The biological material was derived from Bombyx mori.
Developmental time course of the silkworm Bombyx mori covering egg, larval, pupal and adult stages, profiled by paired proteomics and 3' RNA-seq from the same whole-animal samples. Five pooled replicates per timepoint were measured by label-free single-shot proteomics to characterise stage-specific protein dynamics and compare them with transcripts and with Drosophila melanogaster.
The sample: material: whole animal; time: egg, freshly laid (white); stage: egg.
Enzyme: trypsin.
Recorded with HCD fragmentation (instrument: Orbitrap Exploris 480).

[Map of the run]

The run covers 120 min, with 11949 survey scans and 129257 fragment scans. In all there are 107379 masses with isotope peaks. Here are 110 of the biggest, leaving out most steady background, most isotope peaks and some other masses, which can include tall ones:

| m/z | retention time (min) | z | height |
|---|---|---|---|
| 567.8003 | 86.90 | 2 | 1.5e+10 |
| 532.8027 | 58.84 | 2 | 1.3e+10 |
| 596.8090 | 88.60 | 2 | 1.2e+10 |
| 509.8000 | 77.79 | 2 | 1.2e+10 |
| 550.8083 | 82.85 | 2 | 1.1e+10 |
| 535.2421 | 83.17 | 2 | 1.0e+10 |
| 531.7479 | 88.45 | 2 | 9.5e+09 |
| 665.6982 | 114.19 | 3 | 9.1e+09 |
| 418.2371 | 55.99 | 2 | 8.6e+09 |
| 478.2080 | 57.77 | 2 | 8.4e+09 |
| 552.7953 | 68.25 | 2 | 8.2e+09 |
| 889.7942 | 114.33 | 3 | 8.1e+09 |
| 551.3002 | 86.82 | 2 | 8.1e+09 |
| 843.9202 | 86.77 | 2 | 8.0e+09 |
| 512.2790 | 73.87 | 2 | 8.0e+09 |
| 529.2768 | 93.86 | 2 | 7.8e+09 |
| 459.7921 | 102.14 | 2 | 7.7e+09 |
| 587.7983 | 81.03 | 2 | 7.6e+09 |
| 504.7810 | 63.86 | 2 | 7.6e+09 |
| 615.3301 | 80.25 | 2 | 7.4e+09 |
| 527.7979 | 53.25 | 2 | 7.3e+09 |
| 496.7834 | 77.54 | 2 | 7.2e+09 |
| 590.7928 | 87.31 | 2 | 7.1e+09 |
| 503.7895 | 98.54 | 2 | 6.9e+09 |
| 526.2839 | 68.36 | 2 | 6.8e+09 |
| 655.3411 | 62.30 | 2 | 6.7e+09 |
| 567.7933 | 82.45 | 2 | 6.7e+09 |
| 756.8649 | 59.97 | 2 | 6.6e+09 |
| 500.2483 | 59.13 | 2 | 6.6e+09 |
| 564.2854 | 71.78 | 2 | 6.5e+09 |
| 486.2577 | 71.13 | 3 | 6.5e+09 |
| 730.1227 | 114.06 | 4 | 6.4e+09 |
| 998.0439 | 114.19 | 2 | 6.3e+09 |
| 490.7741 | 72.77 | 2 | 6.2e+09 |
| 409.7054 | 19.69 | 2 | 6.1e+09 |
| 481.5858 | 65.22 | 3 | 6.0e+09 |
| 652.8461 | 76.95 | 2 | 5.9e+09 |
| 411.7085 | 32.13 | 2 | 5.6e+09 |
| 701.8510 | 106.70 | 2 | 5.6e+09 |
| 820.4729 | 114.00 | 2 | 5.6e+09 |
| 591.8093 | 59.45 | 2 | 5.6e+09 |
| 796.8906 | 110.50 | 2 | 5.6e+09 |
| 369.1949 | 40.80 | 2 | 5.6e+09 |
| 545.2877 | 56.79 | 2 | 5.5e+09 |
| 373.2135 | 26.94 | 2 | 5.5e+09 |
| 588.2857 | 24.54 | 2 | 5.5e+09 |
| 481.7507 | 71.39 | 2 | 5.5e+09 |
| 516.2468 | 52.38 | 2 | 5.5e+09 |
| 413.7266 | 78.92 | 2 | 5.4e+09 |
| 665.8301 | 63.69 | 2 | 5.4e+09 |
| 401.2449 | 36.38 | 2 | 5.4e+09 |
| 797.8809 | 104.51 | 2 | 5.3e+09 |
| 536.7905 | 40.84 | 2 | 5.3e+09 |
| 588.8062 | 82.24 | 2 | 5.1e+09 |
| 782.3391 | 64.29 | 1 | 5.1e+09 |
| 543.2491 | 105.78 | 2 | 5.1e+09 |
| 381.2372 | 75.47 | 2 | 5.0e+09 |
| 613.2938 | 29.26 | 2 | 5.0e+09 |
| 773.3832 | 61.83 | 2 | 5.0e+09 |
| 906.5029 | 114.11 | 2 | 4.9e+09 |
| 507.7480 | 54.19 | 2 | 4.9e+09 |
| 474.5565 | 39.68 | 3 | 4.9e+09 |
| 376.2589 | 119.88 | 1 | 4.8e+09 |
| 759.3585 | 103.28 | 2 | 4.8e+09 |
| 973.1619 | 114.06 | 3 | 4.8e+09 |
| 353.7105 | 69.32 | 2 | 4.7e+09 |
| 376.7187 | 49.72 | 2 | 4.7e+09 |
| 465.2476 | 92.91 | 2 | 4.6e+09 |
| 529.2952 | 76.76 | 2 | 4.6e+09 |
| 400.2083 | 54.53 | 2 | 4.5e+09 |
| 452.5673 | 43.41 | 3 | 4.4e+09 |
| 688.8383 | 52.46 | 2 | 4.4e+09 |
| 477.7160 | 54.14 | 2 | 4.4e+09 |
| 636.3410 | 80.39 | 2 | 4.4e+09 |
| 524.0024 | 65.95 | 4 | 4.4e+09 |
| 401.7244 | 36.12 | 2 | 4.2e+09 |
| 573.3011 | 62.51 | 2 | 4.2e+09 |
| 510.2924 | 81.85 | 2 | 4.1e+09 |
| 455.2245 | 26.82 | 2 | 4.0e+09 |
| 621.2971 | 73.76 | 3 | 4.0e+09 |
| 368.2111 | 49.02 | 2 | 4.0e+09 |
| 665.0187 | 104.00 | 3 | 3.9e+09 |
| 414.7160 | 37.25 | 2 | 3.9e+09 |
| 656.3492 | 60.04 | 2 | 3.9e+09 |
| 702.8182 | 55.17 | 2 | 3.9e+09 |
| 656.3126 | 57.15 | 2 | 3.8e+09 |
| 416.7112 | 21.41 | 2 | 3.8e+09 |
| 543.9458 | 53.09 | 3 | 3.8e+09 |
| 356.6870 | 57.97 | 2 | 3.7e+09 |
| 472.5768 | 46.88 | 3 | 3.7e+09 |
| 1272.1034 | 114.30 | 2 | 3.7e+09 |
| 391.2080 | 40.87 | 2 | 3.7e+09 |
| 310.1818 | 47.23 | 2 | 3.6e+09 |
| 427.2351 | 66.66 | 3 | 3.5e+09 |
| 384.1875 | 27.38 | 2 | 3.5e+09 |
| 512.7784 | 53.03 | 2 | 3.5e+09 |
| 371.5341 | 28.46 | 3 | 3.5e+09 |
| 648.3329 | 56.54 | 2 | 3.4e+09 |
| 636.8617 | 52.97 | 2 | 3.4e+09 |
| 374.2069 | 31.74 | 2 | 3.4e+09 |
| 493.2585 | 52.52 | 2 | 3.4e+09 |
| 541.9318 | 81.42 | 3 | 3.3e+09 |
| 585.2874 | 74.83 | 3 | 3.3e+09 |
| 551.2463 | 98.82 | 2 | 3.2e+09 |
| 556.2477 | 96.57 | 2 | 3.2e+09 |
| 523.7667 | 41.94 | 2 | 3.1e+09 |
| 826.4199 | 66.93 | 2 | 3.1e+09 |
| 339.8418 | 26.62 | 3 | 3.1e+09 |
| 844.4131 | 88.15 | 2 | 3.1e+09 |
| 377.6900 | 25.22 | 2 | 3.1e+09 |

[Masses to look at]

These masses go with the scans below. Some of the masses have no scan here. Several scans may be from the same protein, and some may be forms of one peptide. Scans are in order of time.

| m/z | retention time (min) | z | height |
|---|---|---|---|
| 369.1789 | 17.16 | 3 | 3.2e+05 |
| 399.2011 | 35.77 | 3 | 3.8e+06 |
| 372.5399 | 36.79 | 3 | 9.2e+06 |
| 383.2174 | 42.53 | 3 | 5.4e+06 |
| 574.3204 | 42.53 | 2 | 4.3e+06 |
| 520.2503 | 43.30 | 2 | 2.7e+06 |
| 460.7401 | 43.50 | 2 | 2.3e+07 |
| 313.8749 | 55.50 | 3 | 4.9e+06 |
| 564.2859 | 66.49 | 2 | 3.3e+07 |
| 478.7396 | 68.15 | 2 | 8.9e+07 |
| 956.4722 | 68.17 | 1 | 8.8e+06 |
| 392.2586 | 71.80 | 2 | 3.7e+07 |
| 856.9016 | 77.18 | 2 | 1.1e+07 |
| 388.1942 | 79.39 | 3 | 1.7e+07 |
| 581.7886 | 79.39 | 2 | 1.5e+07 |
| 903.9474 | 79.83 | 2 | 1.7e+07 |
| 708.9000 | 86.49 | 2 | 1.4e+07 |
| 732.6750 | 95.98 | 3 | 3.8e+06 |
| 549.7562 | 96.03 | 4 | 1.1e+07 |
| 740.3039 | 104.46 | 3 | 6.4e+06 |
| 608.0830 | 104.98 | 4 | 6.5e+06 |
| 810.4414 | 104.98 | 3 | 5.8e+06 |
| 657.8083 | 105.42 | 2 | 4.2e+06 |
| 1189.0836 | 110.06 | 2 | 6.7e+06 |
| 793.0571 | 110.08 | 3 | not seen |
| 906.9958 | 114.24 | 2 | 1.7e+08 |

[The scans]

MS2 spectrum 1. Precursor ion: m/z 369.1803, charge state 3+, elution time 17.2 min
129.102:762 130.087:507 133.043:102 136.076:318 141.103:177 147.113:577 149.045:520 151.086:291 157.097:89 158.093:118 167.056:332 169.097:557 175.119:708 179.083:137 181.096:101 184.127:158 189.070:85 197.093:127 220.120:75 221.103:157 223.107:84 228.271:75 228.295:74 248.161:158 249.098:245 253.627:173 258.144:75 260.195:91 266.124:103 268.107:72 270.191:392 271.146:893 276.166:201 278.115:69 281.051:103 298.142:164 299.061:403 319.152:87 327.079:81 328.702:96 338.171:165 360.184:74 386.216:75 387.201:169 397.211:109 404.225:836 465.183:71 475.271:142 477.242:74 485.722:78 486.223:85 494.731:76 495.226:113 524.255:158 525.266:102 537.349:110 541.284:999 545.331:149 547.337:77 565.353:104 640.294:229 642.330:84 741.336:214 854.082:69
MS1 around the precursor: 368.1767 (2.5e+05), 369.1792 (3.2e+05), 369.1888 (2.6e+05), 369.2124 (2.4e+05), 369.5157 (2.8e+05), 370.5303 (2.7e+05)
Top hit: not identified

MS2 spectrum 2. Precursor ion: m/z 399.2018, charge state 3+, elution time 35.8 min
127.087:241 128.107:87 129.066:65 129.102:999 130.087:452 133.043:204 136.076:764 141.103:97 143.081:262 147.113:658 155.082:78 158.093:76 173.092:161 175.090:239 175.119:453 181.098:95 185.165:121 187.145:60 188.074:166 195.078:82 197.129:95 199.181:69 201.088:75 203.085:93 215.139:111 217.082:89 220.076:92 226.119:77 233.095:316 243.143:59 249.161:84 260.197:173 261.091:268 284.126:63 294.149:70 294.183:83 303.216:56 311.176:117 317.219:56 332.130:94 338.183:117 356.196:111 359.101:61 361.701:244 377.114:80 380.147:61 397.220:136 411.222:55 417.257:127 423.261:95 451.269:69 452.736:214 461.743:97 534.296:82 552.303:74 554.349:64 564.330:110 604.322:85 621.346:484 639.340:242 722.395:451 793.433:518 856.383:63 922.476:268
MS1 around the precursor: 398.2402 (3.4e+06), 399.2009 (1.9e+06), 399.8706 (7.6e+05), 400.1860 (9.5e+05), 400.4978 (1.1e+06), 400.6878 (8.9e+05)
Top hit: AAMEATGFNKR [near certain]
Source protein: Angiotensin-converting enzyme (B9X255)
Fragment ions: {"y7": 793.433, "y5": 621.346, "y1": 175.119, "y6": 722.395, "y8": 922.476, "b2": 143.081, "y6++": 361.701, "y8-H2O++": 452.736, "y7++": 397.220, "y3": 417.257, "y5++": 311.176, "y4": 564.330, "y8++": 461.743, "internal AME": 332.130, "y5-NH3": 604.322, "y1-NH3": 158.093, "y2": 303.216}

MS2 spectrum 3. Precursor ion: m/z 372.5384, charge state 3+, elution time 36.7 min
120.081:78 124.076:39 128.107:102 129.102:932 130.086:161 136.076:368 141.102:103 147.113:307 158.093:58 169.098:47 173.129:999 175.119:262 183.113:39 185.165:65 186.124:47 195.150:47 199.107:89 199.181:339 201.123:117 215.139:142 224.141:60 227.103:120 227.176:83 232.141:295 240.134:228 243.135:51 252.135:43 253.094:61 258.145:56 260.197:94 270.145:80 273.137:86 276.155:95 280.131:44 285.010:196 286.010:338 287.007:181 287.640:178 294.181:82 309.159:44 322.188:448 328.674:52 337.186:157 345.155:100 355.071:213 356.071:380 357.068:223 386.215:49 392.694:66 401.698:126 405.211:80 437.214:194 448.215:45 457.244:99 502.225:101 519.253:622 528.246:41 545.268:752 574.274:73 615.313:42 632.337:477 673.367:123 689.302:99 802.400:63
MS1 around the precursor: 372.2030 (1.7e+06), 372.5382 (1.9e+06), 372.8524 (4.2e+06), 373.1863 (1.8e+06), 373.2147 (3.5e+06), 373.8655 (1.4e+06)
Top hit: SILEKPTDGR [near certain]
Source protein: Angiotensin-converting enzyme (B9X255)
Fragment ions: {"a2": 173.129, "y5": 545.268, "y2": 232.141, "y1": 175.119, "y6++": 337.186, "y6": 673.367, "b2": 201.123, "y5++": 273.137, "y7": 802.400, "y1-NH3": 158.093, "y6-NH3++": 328.674, "y4": 448.215, "y5-NH3": 528.246, "b2-H2O": 183.113}

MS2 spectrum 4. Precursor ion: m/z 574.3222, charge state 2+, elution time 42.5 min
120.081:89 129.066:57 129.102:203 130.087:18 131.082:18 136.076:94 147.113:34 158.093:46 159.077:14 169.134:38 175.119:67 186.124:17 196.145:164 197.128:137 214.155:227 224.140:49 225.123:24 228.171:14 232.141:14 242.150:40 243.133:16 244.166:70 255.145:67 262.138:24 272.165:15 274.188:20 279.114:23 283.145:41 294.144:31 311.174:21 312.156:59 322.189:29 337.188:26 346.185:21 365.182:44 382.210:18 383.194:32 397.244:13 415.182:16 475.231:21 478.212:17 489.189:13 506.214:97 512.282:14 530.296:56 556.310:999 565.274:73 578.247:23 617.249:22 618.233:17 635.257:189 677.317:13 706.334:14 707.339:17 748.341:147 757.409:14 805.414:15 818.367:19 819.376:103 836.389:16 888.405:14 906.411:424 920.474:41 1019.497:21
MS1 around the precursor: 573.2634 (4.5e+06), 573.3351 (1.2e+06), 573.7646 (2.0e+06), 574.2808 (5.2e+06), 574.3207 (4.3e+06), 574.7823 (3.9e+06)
Top hit: VKYGEEVVPK [very likely]
Source protein: Angiotensin-converting enzyme (B9X255)
Fragment ions: {"y1-H2O": 129.102, "immonium Y": 136.076, "y2": 244.166, "y8": 920.474, "y1": 147.113, "y1-NH3": 130.087, "b7": 805.414, "b2": 228.171, "y7": 757.409}
Further peaks fit a co-eluting peptide: QISALEC(cam)NGR, 2+, precursor 574.28. Ions: y1 175.119, y2 232.141, b2 242.150, y3 346.185, y4 506.214, y5 635.257, y6 748.341, y7 819.376, y8 906.411, y9 1019.497

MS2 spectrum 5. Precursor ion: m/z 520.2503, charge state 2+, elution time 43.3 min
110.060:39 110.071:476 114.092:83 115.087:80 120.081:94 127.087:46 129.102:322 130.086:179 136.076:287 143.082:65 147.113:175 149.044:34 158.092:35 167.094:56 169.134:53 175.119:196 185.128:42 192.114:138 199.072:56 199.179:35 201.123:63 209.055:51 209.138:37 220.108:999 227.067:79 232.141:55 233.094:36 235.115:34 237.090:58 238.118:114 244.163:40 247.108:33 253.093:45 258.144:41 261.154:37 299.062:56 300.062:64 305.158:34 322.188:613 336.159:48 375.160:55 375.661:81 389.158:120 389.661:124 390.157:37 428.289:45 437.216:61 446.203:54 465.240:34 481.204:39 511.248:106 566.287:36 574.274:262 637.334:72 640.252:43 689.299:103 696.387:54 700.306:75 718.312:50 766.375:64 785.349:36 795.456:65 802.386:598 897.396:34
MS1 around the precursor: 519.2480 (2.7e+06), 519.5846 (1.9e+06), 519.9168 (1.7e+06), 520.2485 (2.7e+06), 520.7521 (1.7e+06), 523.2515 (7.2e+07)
Relative to scan 2, the neutral mass is about 156.10 Da lighter. Recurring here: that scan's b2. Shifted by that mass: that scan's y2 to 147.113 (y1 here), y3 to 261.154 (y2 here), y5 to 465.240 (y4 here), y6 to 566.287 (y5 here), y7 to 637.334 (y6 here).
Top hit: AAMEATGFNK [very likely]
Source protein: Angiotensin-converting enzyme (B9X255)
Fragment ions: {"y1-H2O": 129.102, "y1-NH3": 130.086, "y1": 147.113, "precursor-H2O++": 511.248, "immonium F": 120.081, "a2": 115.087, "y6": 637.334, "b2": 143.082, "y7": 766.375, "y2": 261.154, "y5": 566.287, "y8": 897.396, "y4": 465.240}

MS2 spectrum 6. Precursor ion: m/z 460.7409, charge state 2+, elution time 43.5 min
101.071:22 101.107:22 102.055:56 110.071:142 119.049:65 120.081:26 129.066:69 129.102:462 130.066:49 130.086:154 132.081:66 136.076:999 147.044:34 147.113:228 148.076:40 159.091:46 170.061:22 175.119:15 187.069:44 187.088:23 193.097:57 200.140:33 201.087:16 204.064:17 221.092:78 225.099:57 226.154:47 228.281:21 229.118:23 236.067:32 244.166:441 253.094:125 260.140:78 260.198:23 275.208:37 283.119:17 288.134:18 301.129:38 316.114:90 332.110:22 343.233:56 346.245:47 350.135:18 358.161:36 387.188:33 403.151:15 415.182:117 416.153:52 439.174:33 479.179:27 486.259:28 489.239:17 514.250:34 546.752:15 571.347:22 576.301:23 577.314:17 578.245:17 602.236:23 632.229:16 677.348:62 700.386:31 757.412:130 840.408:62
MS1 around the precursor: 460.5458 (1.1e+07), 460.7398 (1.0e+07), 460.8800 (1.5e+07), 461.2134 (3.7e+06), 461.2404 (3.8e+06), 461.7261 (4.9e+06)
Against scan 4, the neutral mass is about 227.16 Da lighter. The peaks in common include that scan's y1, y2 and y7. Shifted by that mass: that scan's b7 to 578.245 (b5 here).
Top hit: YGEEVVPK [near certain]
Source protein: Angiotensin-converting enzyme (B9X255)
Fragment ions: {"immonium Y": 136.076, "y1-H2O": 129.102, "y2": 244.166, "y1": 147.113, "y1-NH3": 130.086, "y7": 757.412, "internal GEEV": 415.182, "internal GEE": 316.114, "b2": 221.092, "a2": 193.097, "y3": 343.233, "immonium E": 102.055, "y2-H2O": 226.154, "internal EEV": 358.161, "y6": 700.386, "b4": 479.179, "internal EV": 229.118, "immonium K": 101.107, "y5": 571.347, "b3": 350.135, "b5": 578.245}

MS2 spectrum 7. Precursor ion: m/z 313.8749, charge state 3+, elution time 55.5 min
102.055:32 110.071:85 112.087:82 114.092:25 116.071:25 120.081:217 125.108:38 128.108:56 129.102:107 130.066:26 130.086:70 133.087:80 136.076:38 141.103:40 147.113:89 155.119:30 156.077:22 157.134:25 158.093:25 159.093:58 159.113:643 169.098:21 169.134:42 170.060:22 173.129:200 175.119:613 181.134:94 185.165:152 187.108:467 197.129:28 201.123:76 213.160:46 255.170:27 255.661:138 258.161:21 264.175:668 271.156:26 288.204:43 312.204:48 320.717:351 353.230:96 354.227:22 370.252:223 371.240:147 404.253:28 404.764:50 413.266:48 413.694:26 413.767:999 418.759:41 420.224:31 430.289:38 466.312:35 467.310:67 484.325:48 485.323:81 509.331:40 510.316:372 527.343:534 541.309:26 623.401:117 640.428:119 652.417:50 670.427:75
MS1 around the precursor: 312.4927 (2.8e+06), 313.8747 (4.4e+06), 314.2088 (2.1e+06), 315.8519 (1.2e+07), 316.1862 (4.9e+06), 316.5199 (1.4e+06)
Top hit: LSVLPVRR [near certain]
Source protein: Small ribosomal subunit protein uS5 (RpS2, Q5UAP3)
Fragment ions: {"y7++": 413.767, "y4++": 264.175, "internal SV-CO": 159.113, "y1": 175.119, "y4": 527.343, "internal SV": 187.108, "y4-NH3": 510.316, "y5++": 320.717, "y6++": 370.252, "a2": 173.129, "internal VL-CO": 185.165, "y4-NH3++": 255.661, "y5": 640.428, "y5-NH3": 623.401, "internal PVR": 353.230, "immonium R-NH3": 112.087, "b2": 201.123, "y7-H2O++": 404.764, "y5-NH3++": 312.204, "y3-NH3": 413.266, "internal VL": 213.160, "internal PV-CO": 169.134, "y4-H2O": 509.331, "y3": 430.289, "internal LPVR": 466.312, "internal PV": 197.129, "y1-NH3": 158.093, "internal SV-H2O": 169.098}

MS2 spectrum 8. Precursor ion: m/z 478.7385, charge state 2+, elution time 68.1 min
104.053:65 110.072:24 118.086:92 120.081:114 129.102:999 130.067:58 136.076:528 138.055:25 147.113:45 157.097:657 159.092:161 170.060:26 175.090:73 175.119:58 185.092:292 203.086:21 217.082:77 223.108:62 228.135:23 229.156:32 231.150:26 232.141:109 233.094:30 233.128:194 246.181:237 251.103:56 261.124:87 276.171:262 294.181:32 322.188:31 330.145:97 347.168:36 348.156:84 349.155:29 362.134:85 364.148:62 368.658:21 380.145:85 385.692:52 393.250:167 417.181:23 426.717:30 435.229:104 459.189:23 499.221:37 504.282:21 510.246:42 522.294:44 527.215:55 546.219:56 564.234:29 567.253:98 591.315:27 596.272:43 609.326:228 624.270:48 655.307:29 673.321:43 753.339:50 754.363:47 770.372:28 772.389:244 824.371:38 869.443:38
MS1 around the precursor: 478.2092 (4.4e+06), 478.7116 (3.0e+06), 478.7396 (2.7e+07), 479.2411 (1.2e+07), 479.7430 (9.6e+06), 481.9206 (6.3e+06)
Top hit: SPYSEFKV [near certain]
Source protein: Small ribosomal subunit protein uS5 (RpS2, Q5UAP3)
Fragment ions: {"a2": 157.097, "immonium Y": 136.076, "b2": 185.092, "internal FK": 276.171, "y6": 772.389, "y2": 246.181, "y5": 609.326, "internal PY-CO": 233.128, "y3": 393.250, "immonium F": 120.081, "y7++": 435.229, "b3-H2O": 330.145, "y1": 118.086, "internal PY": 261.124, "internal YSE-H2O": 362.134, "internal YSE": 380.145, "b3": 348.156, "internal SE": 217.082, "internal YS-CO": 223.108, "internal SEF": 364.148, "internal YS": 251.103, "b5-H2O": 546.219, "internal YSEF": 527.215, "internal PYSEF": 624.270, "y4": 522.294, "y7": 869.443, "y2-NH3": 229.156, "internal YS-H2O": 233.094, "b5": 564.234, "y5-H2O": 591.315, "b4-H2O": 417.181, "y4-H2O": 504.282}

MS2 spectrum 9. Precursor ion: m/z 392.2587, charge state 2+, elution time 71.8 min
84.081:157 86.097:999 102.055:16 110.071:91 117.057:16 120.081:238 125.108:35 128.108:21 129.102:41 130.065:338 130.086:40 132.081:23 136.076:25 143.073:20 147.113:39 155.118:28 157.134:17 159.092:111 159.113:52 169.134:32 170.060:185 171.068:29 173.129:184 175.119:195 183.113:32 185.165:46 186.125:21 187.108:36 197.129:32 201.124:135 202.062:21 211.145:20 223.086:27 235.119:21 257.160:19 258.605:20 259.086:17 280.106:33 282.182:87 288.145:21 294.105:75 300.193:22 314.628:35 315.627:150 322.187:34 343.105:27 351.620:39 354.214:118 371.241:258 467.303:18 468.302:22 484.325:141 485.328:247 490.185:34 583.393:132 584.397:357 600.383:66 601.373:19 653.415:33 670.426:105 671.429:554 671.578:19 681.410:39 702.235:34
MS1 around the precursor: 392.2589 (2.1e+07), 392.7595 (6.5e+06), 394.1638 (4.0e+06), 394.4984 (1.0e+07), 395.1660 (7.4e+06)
Against scan 7, this peptide measures about 156.10 Da lighter. Recurring here: scan 7's b2 and y1. Moved by the same mass: scan 7's y4 to 371.241 (y3 here), y5 to 484.325 (y4 here).
Top hit: LSVLPVR [near certain]
Source protein: Small ribosomal subunit protein uS5 (RpS2, Q5UAP3)
Fragment ions: {"immonium L/I": 86.097, "y3": 371.241, "y1": 175.119, "a2": 173.129, "y4": 484.325, "b2": 201.124, "y5": 583.393, "y3-NH3": 354.214, "y6": 670.426, "b3-H2O": 282.182, "internal SV-CO": 159.113, "internal SV": 187.108, "b2-H2O": 183.113, "internal PV": 197.129, "internal PV-CO": 169.134, "b3": 300.193, "internal LP": 211.145, "y2-NH3": 257.160, "y4-NH3": 467.303}

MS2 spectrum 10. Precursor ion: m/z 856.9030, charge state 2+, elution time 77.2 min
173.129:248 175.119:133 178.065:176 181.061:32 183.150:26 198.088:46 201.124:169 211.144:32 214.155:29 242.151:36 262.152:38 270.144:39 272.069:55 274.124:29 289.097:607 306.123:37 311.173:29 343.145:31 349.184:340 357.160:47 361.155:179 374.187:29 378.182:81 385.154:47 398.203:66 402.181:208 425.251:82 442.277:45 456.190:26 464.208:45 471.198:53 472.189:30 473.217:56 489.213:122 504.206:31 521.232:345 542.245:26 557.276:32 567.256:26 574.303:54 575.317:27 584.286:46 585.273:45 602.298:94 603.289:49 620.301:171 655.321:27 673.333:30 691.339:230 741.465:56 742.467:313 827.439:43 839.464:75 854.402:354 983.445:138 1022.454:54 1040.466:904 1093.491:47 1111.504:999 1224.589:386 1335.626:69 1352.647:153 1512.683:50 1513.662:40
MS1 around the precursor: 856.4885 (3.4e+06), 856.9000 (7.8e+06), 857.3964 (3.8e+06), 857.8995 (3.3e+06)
Top hit: SLC(cam)QLAGEYAVGDSSR [near certain]
Source protein: Angiotensin-converting enzyme (B9X255)
Fragment ions: {"y11": 1111.504, "y10": 1040.466, "internal C(cam)Q": 289.097, "y12": 1224.589, "y8": 854.402, "y5": 521.232, "y3": 349.184, "a2": 173.129, "y7": 691.339, "internal LC(cam)Q": 402.181, "b3": 361.155, "y6": 620.301, "b2": 201.124, "y13": 1352.647, "y9": 983.445, "y1": 175.119, "b4": 489.213, "b5": 602.298, "y13-NH3": 1335.626, "internal C(cam)QLA": 473.217, "b9": 1022.454, "a5": 574.303, "b4-H2O": 471.198, "y14": 1512.683, "b10": 1093.491, "b5-H2O": 584.286, "y4": 464.208, "b5-NH3": 585.273, "y2": 262.152, "internal QL": 242.151, "y5-NH3": 504.206, "b3-H2O": 343.145, "b6": 673.333, "b4-NH3": 472.189, "internal LC(cam)": 274.124, "internal QL-CO": 214.155, "b6-H2O": 655.321}

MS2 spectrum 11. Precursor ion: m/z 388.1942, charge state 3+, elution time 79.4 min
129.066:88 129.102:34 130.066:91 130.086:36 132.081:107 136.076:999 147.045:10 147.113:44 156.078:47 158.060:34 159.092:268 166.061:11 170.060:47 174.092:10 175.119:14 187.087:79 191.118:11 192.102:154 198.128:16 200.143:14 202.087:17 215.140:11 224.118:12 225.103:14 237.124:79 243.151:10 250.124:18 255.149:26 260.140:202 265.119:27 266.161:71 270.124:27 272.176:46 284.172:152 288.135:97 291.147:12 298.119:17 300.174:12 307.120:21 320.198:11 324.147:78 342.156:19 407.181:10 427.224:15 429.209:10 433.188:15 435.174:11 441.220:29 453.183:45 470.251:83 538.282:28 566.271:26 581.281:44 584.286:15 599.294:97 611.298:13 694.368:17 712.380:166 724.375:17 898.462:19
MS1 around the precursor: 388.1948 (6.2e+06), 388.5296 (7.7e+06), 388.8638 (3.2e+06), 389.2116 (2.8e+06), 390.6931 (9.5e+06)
Top hit: YTWLEWHK [near certain]
Source protein: Angiotensin-converting enzyme (B9X255)
Fragment ions: {"immonium Y": 136.076, "immonium W": 159.092, "internal TW-CO": 260.140, "y5": 712.380, "y2": 284.172, "internal TW": 288.135, "y4": 599.294, "y3": 470.251, "a2": 237.124, "internal WH": 324.147, "y2-H2O": 266.161, "y1": 147.113, "y4-H2O": 581.281, "y1-NH3": 130.086, "y1-H2O": 129.102, "y6-NH3++": 441.220, "internal TW-H2O": 270.124, "b2": 265.119, "internal LEWH": 566.271, "y6": 898.462, "y5-H2O": 694.368, "b3-H2O": 433.188, "y4-H2O++": 291.147}

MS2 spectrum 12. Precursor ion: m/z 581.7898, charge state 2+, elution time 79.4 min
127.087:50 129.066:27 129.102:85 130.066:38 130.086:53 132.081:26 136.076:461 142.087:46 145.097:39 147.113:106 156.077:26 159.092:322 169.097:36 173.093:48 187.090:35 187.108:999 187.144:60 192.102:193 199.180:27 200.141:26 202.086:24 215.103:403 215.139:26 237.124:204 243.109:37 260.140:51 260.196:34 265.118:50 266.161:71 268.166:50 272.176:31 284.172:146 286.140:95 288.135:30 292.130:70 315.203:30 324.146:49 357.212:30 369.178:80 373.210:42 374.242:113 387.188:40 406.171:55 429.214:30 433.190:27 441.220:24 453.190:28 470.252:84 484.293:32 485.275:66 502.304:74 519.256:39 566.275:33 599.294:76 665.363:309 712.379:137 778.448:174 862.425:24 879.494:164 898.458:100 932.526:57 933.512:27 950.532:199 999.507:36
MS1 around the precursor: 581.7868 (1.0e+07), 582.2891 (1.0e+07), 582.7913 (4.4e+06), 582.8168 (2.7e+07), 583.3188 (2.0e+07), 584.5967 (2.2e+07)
The same neutral mass as scan 11, at another charge and at about the same time. Shared peaks include that scan's b2, y1, y2, y3, y4, y5 and y6.
Top hit: YTWLEWHK [near certain]
Source protein: Angiotensin-converting enzyme (B9X255)
Fragment ions: {"immonium Y": 136.076, "immonium W": 159.092, "a2": 237.124, "y2": 284.172, "y5": 712.379, "y1": 147.113, "y6": 898.458, "y1-H2O": 129.102, "y3": 470.252, "y4": 599.294, "y2-H2O": 266.161, "y1-NH3": 130.086, "b2": 265.118, "y7": 999.507, "internal LEWH": 566.275, "internal WLE": 429.214, "internal EWH": 453.190, "b3-H2O": 433.190, "y6-NH3++": 441.220}

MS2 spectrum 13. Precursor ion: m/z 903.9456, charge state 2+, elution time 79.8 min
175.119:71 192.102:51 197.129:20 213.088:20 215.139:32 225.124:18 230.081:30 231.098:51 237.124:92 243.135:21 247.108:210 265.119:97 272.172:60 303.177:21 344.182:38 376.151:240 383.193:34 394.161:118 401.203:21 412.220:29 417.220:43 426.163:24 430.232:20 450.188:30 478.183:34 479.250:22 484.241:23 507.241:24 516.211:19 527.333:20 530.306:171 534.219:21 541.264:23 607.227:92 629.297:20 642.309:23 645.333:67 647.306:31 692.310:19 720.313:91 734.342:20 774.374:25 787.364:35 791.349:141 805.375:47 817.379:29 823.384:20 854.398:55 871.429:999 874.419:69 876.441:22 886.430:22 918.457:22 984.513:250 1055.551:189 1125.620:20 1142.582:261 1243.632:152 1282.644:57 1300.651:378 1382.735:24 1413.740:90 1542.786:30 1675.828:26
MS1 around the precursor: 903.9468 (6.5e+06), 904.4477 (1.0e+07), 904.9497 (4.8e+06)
Top hit: YTELGTSALPEDLNQR [near certain]
Source protein: Angiotensin-converting enzyme (B9X255)
Fragment ions: {"y7": 871.429, "y12": 1300.651, "y10": 1142.582, "y8": 984.513, "b3-H2O": 376.151, "b2-H2O": 247.108, "y9": 1055.551, "y4": 530.306, "y11": 1243.632, "b3": 394.161, "b2": 265.119, "a2": 237.124, "y13": 1413.740, "y1": 175.119, "y5": 645.333, "y12-H2O": 1282.644, "y7-NH3": 854.398, "internal TE": 231.098, "b8-H2O": 805.375, "y3": 417.220, "internal TEL": 344.182, "internal EL-CO": 215.139, "b6-H2O": 647.306, "y14": 1542.786, "y6": 774.374, "b4": 507.241, "b9-H2O": 918.457, "a4": 479.250, "internal TELG": 401.203, "y2": 303.177, "internal EL": 243.135, "internal TE-H2O": 213.088, "b8": 823.384, "b7-H2O": 734.342, "internal EL-H2O": 225.124}

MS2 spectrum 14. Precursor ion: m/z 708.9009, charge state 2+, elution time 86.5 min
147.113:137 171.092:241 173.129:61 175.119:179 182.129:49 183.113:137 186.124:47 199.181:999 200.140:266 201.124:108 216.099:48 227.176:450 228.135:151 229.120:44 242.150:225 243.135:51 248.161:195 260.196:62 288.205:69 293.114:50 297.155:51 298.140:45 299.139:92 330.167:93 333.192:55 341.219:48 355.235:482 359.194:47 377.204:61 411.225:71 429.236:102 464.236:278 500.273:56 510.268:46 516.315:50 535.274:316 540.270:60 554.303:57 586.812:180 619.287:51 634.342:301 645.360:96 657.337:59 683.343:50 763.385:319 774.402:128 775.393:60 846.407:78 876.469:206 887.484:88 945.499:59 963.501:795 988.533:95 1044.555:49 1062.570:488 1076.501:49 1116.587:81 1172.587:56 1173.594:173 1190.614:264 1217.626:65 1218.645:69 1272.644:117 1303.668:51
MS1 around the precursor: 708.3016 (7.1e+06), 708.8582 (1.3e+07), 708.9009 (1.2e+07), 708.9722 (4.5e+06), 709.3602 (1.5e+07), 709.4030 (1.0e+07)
Top hit: LLQVSLEVASETK [near certain]
Source protein: Angiotensin-converting enzyme (B9X255)
Fragment ions: {"a2": 199.181, "y9": 963.501, "y10": 1062.570, "b3": 355.235, "b2": 227.176, "y7": 763.385, "y5": 535.274, "y6": 634.342, "y4": 464.236, "internal QV-CO": 200.140, "internal LQ": 242.150, "y8": 876.469, "y2": 248.161, "y11-H2O++": 586.812, "y11-NH3": 1173.594, "internal QV": 228.135, "internal SL-H2O": 183.113, "y1": 147.113, "internal SL": 201.124, "internal VSLE": 429.236, "internal SLE": 330.167, "y3": 377.204, "internal SL-CO": 173.129, "y9-H2O": 945.499, "internal LE": 243.135, "y10-H2O": 1044.555, "y3-H2O": 359.194, "internal EV": 229.120}
Further peaks fit a co-eluting peptide: ILNTEYEMYLK, 2+, precursor 708.86. Ions: y2 260.196, b3 341.219, y4 554.303, y5 683.343, y6 846.407, y8 1076.501

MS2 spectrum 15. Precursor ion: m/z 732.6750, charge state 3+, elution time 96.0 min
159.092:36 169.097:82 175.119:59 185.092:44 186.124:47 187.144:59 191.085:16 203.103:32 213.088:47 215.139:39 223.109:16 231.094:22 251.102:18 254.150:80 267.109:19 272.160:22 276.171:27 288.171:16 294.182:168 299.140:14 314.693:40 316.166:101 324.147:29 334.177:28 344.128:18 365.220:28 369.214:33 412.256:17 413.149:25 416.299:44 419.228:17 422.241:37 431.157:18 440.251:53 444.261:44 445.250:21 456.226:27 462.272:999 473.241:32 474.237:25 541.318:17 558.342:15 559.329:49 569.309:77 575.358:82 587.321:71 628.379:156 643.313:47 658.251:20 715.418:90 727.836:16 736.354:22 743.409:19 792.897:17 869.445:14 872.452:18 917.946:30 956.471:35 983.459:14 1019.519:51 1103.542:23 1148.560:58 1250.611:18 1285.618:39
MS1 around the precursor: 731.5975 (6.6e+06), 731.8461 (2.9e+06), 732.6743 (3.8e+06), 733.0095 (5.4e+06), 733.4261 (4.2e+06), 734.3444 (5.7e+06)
Top hit: ETMSYLWHEFEDPDLKR [near certain]
Source protein: Angiotensin-converting enzyme (B9X255)
Fragment ions: {"y5": 628.379, "y1": 175.119, "y9": 1148.560, "y8": 1019.519, "y10++": 643.313, "b2-H2O": 213.088, "y3": 416.299, "y5++": 314.693, "y10": 1285.618, "immonium W": 159.092, "a2": 203.103, "y14++": 917.946, "y11++": 736.354, "y6": 743.409, "b3-H2O": 344.128, "b4-H2O": 431.157, "y7": 872.452, "y12++": 792.897, "y11-NH3++": 727.836, "y15++": 983.459}

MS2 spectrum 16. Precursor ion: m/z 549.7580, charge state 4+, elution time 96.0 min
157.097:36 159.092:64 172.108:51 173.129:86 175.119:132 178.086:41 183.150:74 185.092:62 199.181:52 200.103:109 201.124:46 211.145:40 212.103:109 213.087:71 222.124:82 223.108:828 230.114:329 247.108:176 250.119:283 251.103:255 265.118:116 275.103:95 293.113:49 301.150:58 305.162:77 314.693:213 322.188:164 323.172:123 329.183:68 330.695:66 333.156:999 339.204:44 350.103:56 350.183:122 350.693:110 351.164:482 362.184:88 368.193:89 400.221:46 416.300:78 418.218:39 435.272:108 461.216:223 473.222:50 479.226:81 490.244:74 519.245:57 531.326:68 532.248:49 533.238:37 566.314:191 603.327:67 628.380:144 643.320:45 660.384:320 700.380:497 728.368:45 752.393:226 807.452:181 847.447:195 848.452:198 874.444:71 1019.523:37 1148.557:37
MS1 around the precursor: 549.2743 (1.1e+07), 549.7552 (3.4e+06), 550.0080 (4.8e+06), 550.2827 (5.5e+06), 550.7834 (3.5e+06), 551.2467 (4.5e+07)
Same neutral mass as scan 15, in a different charge state and at about the same time. Recurring here: scan 15's y1, y3, y5, y5++, y8, y9 and y10++.
Top hit: ETMSYLWHEFEDPDLKR [very likely]
Source protein: Angiotensin-converting enzyme (B9X255)
Fragment ions: {"y5++": 314.693, "y5": 628.380, "y1": 175.119, "y3": 416.300, "b2-H2O": 213.087, "y4": 531.326, "immonium W": 159.092, "y10++": 643.320, "y8": 1019.523, "y9": 1148.557}

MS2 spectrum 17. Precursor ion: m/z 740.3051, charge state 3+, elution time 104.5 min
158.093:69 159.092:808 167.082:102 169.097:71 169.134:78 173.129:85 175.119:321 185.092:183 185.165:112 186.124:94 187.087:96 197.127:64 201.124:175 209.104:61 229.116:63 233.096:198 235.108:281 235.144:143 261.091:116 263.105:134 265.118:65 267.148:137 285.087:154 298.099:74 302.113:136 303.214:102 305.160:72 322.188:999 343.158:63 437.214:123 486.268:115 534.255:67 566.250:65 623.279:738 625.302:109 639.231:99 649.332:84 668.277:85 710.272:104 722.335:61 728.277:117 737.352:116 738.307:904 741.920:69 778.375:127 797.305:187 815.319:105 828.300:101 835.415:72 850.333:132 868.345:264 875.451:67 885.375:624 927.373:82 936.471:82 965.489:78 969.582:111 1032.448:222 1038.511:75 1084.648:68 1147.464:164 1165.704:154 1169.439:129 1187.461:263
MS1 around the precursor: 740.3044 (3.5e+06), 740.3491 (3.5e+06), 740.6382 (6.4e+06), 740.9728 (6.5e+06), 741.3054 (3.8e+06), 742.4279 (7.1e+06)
Top hit: EMVC(cam)HASAWDFFDGEDFR [near certain]
Source protein: Angiotensin-converting enzyme (B9X255)
Fragment ions: {"y2": 322.188, "y6": 738.307, "immonium W": 159.092, "y5": 623.279, "y7": 885.375, "y1": 175.119, "internal DF-CO": 235.108, "b8-H2O": 868.345, "b10": 1187.461, "y8": 1032.448, "a2": 233.096, "b7-H2O": 797.305, "y9": 1147.464, "internal WD": 302.113, "internal DF": 263.105, "y3": 437.214, "b2": 261.091, "b7": 815.319, "b6-H2O": 710.272, "internal C(cam)H": 298.099, "y2-NH3": 305.160, "y1-NH3": 158.093, "internal HA": 209.104}

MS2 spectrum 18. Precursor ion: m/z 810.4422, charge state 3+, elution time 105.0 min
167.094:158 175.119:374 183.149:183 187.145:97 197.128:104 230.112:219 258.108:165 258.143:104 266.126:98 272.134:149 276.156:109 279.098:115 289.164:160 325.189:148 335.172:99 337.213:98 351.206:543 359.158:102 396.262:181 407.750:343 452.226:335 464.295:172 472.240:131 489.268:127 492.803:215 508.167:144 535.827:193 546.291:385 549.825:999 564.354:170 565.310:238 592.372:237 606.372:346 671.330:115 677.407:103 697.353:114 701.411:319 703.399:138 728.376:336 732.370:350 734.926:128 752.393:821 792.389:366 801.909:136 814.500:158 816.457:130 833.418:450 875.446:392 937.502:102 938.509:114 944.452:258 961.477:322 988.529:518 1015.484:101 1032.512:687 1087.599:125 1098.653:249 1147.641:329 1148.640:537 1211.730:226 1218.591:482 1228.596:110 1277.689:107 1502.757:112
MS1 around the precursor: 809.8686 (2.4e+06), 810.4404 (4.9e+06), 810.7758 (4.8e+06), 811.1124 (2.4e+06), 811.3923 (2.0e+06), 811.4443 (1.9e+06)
Top hit: KGPIPAHLLGNIWAQTWGNVEK [near certain]
Source protein: Angiotensin-converting enzyme (B9X255)
Fragment ions: {"b11++": 549.825, "y9": 1032.512, "b7++": 351.206, "y10": 1218.591, "y7": 833.418, "y5": 546.291, "y6": 732.370, "b12++": 606.372, "b8++": 407.750, "y8": 961.477, "b7": 701.411, "y8-NH3": 944.452, "b11": 1098.653, "b12": 1211.730, "internal QT": 230.112, "b10++": 492.803, "b4": 396.262, "b9++": 464.295, "b6": 564.354, "b8": 814.500, "y4-NH3": 472.240, "b14++": 734.926, "y4": 489.268, "y13": 1502.757, "y2": 276.156, "y2-H2O": 258.143, "y9-NH3": 1015.484}

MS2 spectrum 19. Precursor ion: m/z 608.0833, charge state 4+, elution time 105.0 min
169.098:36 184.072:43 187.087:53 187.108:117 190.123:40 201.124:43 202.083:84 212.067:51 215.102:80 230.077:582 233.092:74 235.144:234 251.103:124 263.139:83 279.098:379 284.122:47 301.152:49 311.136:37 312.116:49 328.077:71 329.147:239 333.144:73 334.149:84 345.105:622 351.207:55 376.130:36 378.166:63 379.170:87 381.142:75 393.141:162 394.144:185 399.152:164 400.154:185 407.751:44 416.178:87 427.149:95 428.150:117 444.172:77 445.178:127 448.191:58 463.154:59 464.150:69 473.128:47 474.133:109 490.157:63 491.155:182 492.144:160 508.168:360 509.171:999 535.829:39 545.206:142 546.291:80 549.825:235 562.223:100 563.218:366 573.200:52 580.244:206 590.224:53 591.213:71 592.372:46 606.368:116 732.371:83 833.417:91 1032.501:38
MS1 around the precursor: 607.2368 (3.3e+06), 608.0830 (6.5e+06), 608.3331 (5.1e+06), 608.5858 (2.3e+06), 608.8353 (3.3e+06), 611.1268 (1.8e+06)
Same neutral mass as scan 18, at another charge and at about the same time. Recurring here: that scan's b7++, b8++, b11++, b12++, y5, y6, y7 and y9.
Top hit: KGPIPAHLLGNIWAQTWGNVEK [very likely]
Source protein: Angiotensin-converting enzyme (B9X255)
Fragment ions: {"b11++": 549.825, "b12++": 606.368, "y7": 833.417, "y6": 732.371, "y5": 546.291, "b7++": 351.207, "b8++": 407.751, "b4-NH3++": 190.123, "y9": 1032.501, "b2-NH3": 169.098}

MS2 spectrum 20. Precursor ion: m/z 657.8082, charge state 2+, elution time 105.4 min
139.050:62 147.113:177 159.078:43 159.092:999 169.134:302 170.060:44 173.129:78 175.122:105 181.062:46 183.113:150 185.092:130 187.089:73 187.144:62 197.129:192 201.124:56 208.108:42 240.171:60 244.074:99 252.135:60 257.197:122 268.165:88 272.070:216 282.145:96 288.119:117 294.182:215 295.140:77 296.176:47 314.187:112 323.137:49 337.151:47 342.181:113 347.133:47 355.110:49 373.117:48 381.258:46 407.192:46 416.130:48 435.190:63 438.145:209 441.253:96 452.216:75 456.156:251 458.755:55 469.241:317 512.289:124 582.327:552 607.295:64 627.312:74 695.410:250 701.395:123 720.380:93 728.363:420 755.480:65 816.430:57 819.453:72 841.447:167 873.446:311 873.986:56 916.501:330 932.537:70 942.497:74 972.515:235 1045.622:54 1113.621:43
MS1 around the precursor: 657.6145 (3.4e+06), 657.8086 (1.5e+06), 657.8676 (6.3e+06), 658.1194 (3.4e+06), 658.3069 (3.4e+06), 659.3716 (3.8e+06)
Top hit: (pyro)-QC(cam)TTITDAFFK [near certain]
Source protein: Angiotensin-converting enzyme (B9X255)
Fragment ions: {"y6": 728.363, "b4-H2O": 456.156, "b2": 272.070, "y2": 294.182, "y1": 147.113, "y7": 841.447, "y4": 512.289, "internal TDA": 288.119, "a2": 244.074, "y3": 441.253, "y8": 942.497, "y5": 627.312, "internal TDAF": 435.190, "b3-H2O": 355.110, "b3": 373.117}

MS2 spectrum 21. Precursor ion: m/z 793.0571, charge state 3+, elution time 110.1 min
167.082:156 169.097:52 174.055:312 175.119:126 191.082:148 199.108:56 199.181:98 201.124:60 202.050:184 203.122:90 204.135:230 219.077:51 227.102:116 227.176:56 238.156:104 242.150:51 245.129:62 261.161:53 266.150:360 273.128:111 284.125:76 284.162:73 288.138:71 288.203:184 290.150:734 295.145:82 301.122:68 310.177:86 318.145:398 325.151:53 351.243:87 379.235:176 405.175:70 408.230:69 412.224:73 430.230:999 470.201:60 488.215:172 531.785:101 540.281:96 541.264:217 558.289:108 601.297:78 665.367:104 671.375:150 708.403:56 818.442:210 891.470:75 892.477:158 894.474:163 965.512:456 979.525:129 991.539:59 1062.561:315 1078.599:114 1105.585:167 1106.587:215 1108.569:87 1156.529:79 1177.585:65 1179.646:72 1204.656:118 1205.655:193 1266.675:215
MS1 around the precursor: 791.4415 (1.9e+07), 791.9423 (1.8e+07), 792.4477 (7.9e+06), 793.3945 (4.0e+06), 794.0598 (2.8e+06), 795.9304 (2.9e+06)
Top hit: VMGLLEDGPEN(deam)LESNINQLYK [likely]
Source protein: Angiotensin-converting enzyme (B9X255), if the peptide is right
Fragment ions: {"y8": 979.525, "y5": 665.367, "a2": 203.122, "y9": 1108.569, "y2": 310.177, "b11": 1156.529, "b3": 288.138}

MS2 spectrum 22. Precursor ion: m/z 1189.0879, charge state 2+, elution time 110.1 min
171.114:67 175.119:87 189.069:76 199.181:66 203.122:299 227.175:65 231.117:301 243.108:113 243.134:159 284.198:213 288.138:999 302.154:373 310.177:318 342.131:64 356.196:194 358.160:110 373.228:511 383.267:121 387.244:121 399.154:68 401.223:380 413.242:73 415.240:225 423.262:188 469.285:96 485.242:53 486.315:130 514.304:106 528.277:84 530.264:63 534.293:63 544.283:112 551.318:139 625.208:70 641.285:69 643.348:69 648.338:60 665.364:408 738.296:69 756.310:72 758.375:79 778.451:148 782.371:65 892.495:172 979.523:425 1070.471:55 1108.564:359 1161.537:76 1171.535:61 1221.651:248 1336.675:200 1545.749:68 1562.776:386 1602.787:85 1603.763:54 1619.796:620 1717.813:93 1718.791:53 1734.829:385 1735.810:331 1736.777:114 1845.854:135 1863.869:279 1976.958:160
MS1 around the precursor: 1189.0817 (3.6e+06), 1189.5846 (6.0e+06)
Top hit: VMGLLEDGPEN(deam)LESNINQLYK [near certain]
Source protein: Angiotensin-converting enzyme (B9X255)
Fragment ions: {"b3": 288.138, "y14": 1619.796, "a4": 373.228, "y8": 979.523, "y5": 665.364, "y13": 1562.776, "y15": 1734.829, "b4": 401.223, "internal MGL": 302.154, "y9": 1108.564, "y2": 310.177, "b2": 231.117, "a2": 203.122, "y16": 1863.869, "y10": 1221.651, "internal MGLL": 415.240, "internal GLL": 284.198, "y11": 1336.675, "internal INQ": 356.196, "y3": 423.262, "y7": 892.495, "y17": 1976.958, "internal LE": 243.134, "y6": 778.451, "y4": 551.318, "y16-H2O": 1845.854, "a5": 486.315, "internal NQ": 243.108, "internal LED": 358.160, "b5": 514.304, "y15-NH3": 1717.813, "y14-NH3": 1602.787, "b7": 758.375, "internal MG": 189.069, "internal GLLE": 413.242, "b6": 643.348, "y13-NH3": 1545.749, "internal EDGP": 399.154, "internal GL": 171.114, "internal LL-CO": 199.181, "internal LL": 227.175, "internal PEN(deam)": 342.131, "y4-NH3": 534.293, "y5-NH3": 648.338}

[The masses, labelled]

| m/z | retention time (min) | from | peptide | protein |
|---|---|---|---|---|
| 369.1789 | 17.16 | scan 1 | unassigned | - |
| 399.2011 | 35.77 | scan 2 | AAMEATGFNKR | Angiotensin-converting enzyme (B9X255) |
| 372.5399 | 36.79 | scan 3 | SILEKPTDGR | Angiotensin-converting enzyme (B9X255) |
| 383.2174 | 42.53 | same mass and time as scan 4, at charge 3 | VKYGEEVVPK | Angiotensin-converting enzyme (B9X255) |
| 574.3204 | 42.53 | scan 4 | VKYGEEVVPK | Angiotensin-converting enzyme (B9X255) |
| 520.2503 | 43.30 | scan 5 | AAMEATGFNK | Angiotensin-converting enzyme (B9X255) |
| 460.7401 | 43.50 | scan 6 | YGEEVVPK | Angiotensin-converting enzyme (B9X255) |
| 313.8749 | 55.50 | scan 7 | LSVLPVRR | RpS2 |
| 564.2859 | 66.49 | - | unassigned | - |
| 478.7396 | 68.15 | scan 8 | SPYSEFKV | RpS2 |
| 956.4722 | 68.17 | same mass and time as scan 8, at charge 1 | SPYSEFKV | RpS2 |
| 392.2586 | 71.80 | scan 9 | LSVLPVR | RpS2 |
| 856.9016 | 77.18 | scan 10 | SLC(cam)QLAGEYAVGDSSR | Angiotensin-converting enzyme (B9X255) |
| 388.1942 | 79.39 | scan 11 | YTWLEWHK | Angiotensin-converting enzyme (B9X255) |
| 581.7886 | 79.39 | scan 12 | YTWLEWHK | Angiotensin-converting enzyme (B9X255) |
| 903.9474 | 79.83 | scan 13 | YTELGTSALPEDLNQR | Angiotensin-converting enzyme (B9X255) |
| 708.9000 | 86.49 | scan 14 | LLQVSLEVASETK | Angiotensin-converting enzyme (B9X255) |
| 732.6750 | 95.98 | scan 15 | ETMSYLWHEFEDPDLKR | Angiotensin-converting enzyme (B9X255) |
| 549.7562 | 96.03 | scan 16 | ETMSYLWHEFEDPDLKR | Angiotensin-converting enzyme (B9X255) |
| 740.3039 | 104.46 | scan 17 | EMVC(cam)HASAWDFFDGEDFR | Angiotensin-converting enzyme (B9X255) |
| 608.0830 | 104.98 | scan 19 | KGPIPAHLLGNIWAQTWGNVEK | Angiotensin-converting enzyme (B9X255) |
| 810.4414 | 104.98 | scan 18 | KGPIPAHLLGNIWAQTWGNVEK | Angiotensin-converting enzyme (B9X255) |
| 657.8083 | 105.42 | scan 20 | (pyro)-QC(cam)TTITDAFFK | Angiotensin-converting enzyme (B9X255) |
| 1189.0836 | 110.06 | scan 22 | VMGLLEDGPEN(deam)LESNINQLYK | Angiotensin-converting enzyme (B9X255) |
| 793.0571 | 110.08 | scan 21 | VMGLLEDGPEN(deam)LESNINQLYK (uncertain) | Angiotensin-converting enzyme (B9X255), if the peptide is right |
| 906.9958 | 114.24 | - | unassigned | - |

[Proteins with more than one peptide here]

- Scans 2, 3, 4, 5, 6, 10, 11, 12, 13, 14, 15, 16, 17, 18, 19, 20 and 22: 14 peptides of Angiotensin-converting enzyme (B9X255). These scans cover residues 72-84, 89-105, 110-125, 174-181, 251-282, 333-360, 363-373, 423-443, 530-545 and 630-640 of its 647 residues. Scan 21 may belong here too.
- Scans 7, 8 and 9: 3 peptides of Small ribosomal subunit protein uS5 (RpS2, Q5UAP3). These scans cover residues 150-157 and 254-261 of its 261 residues.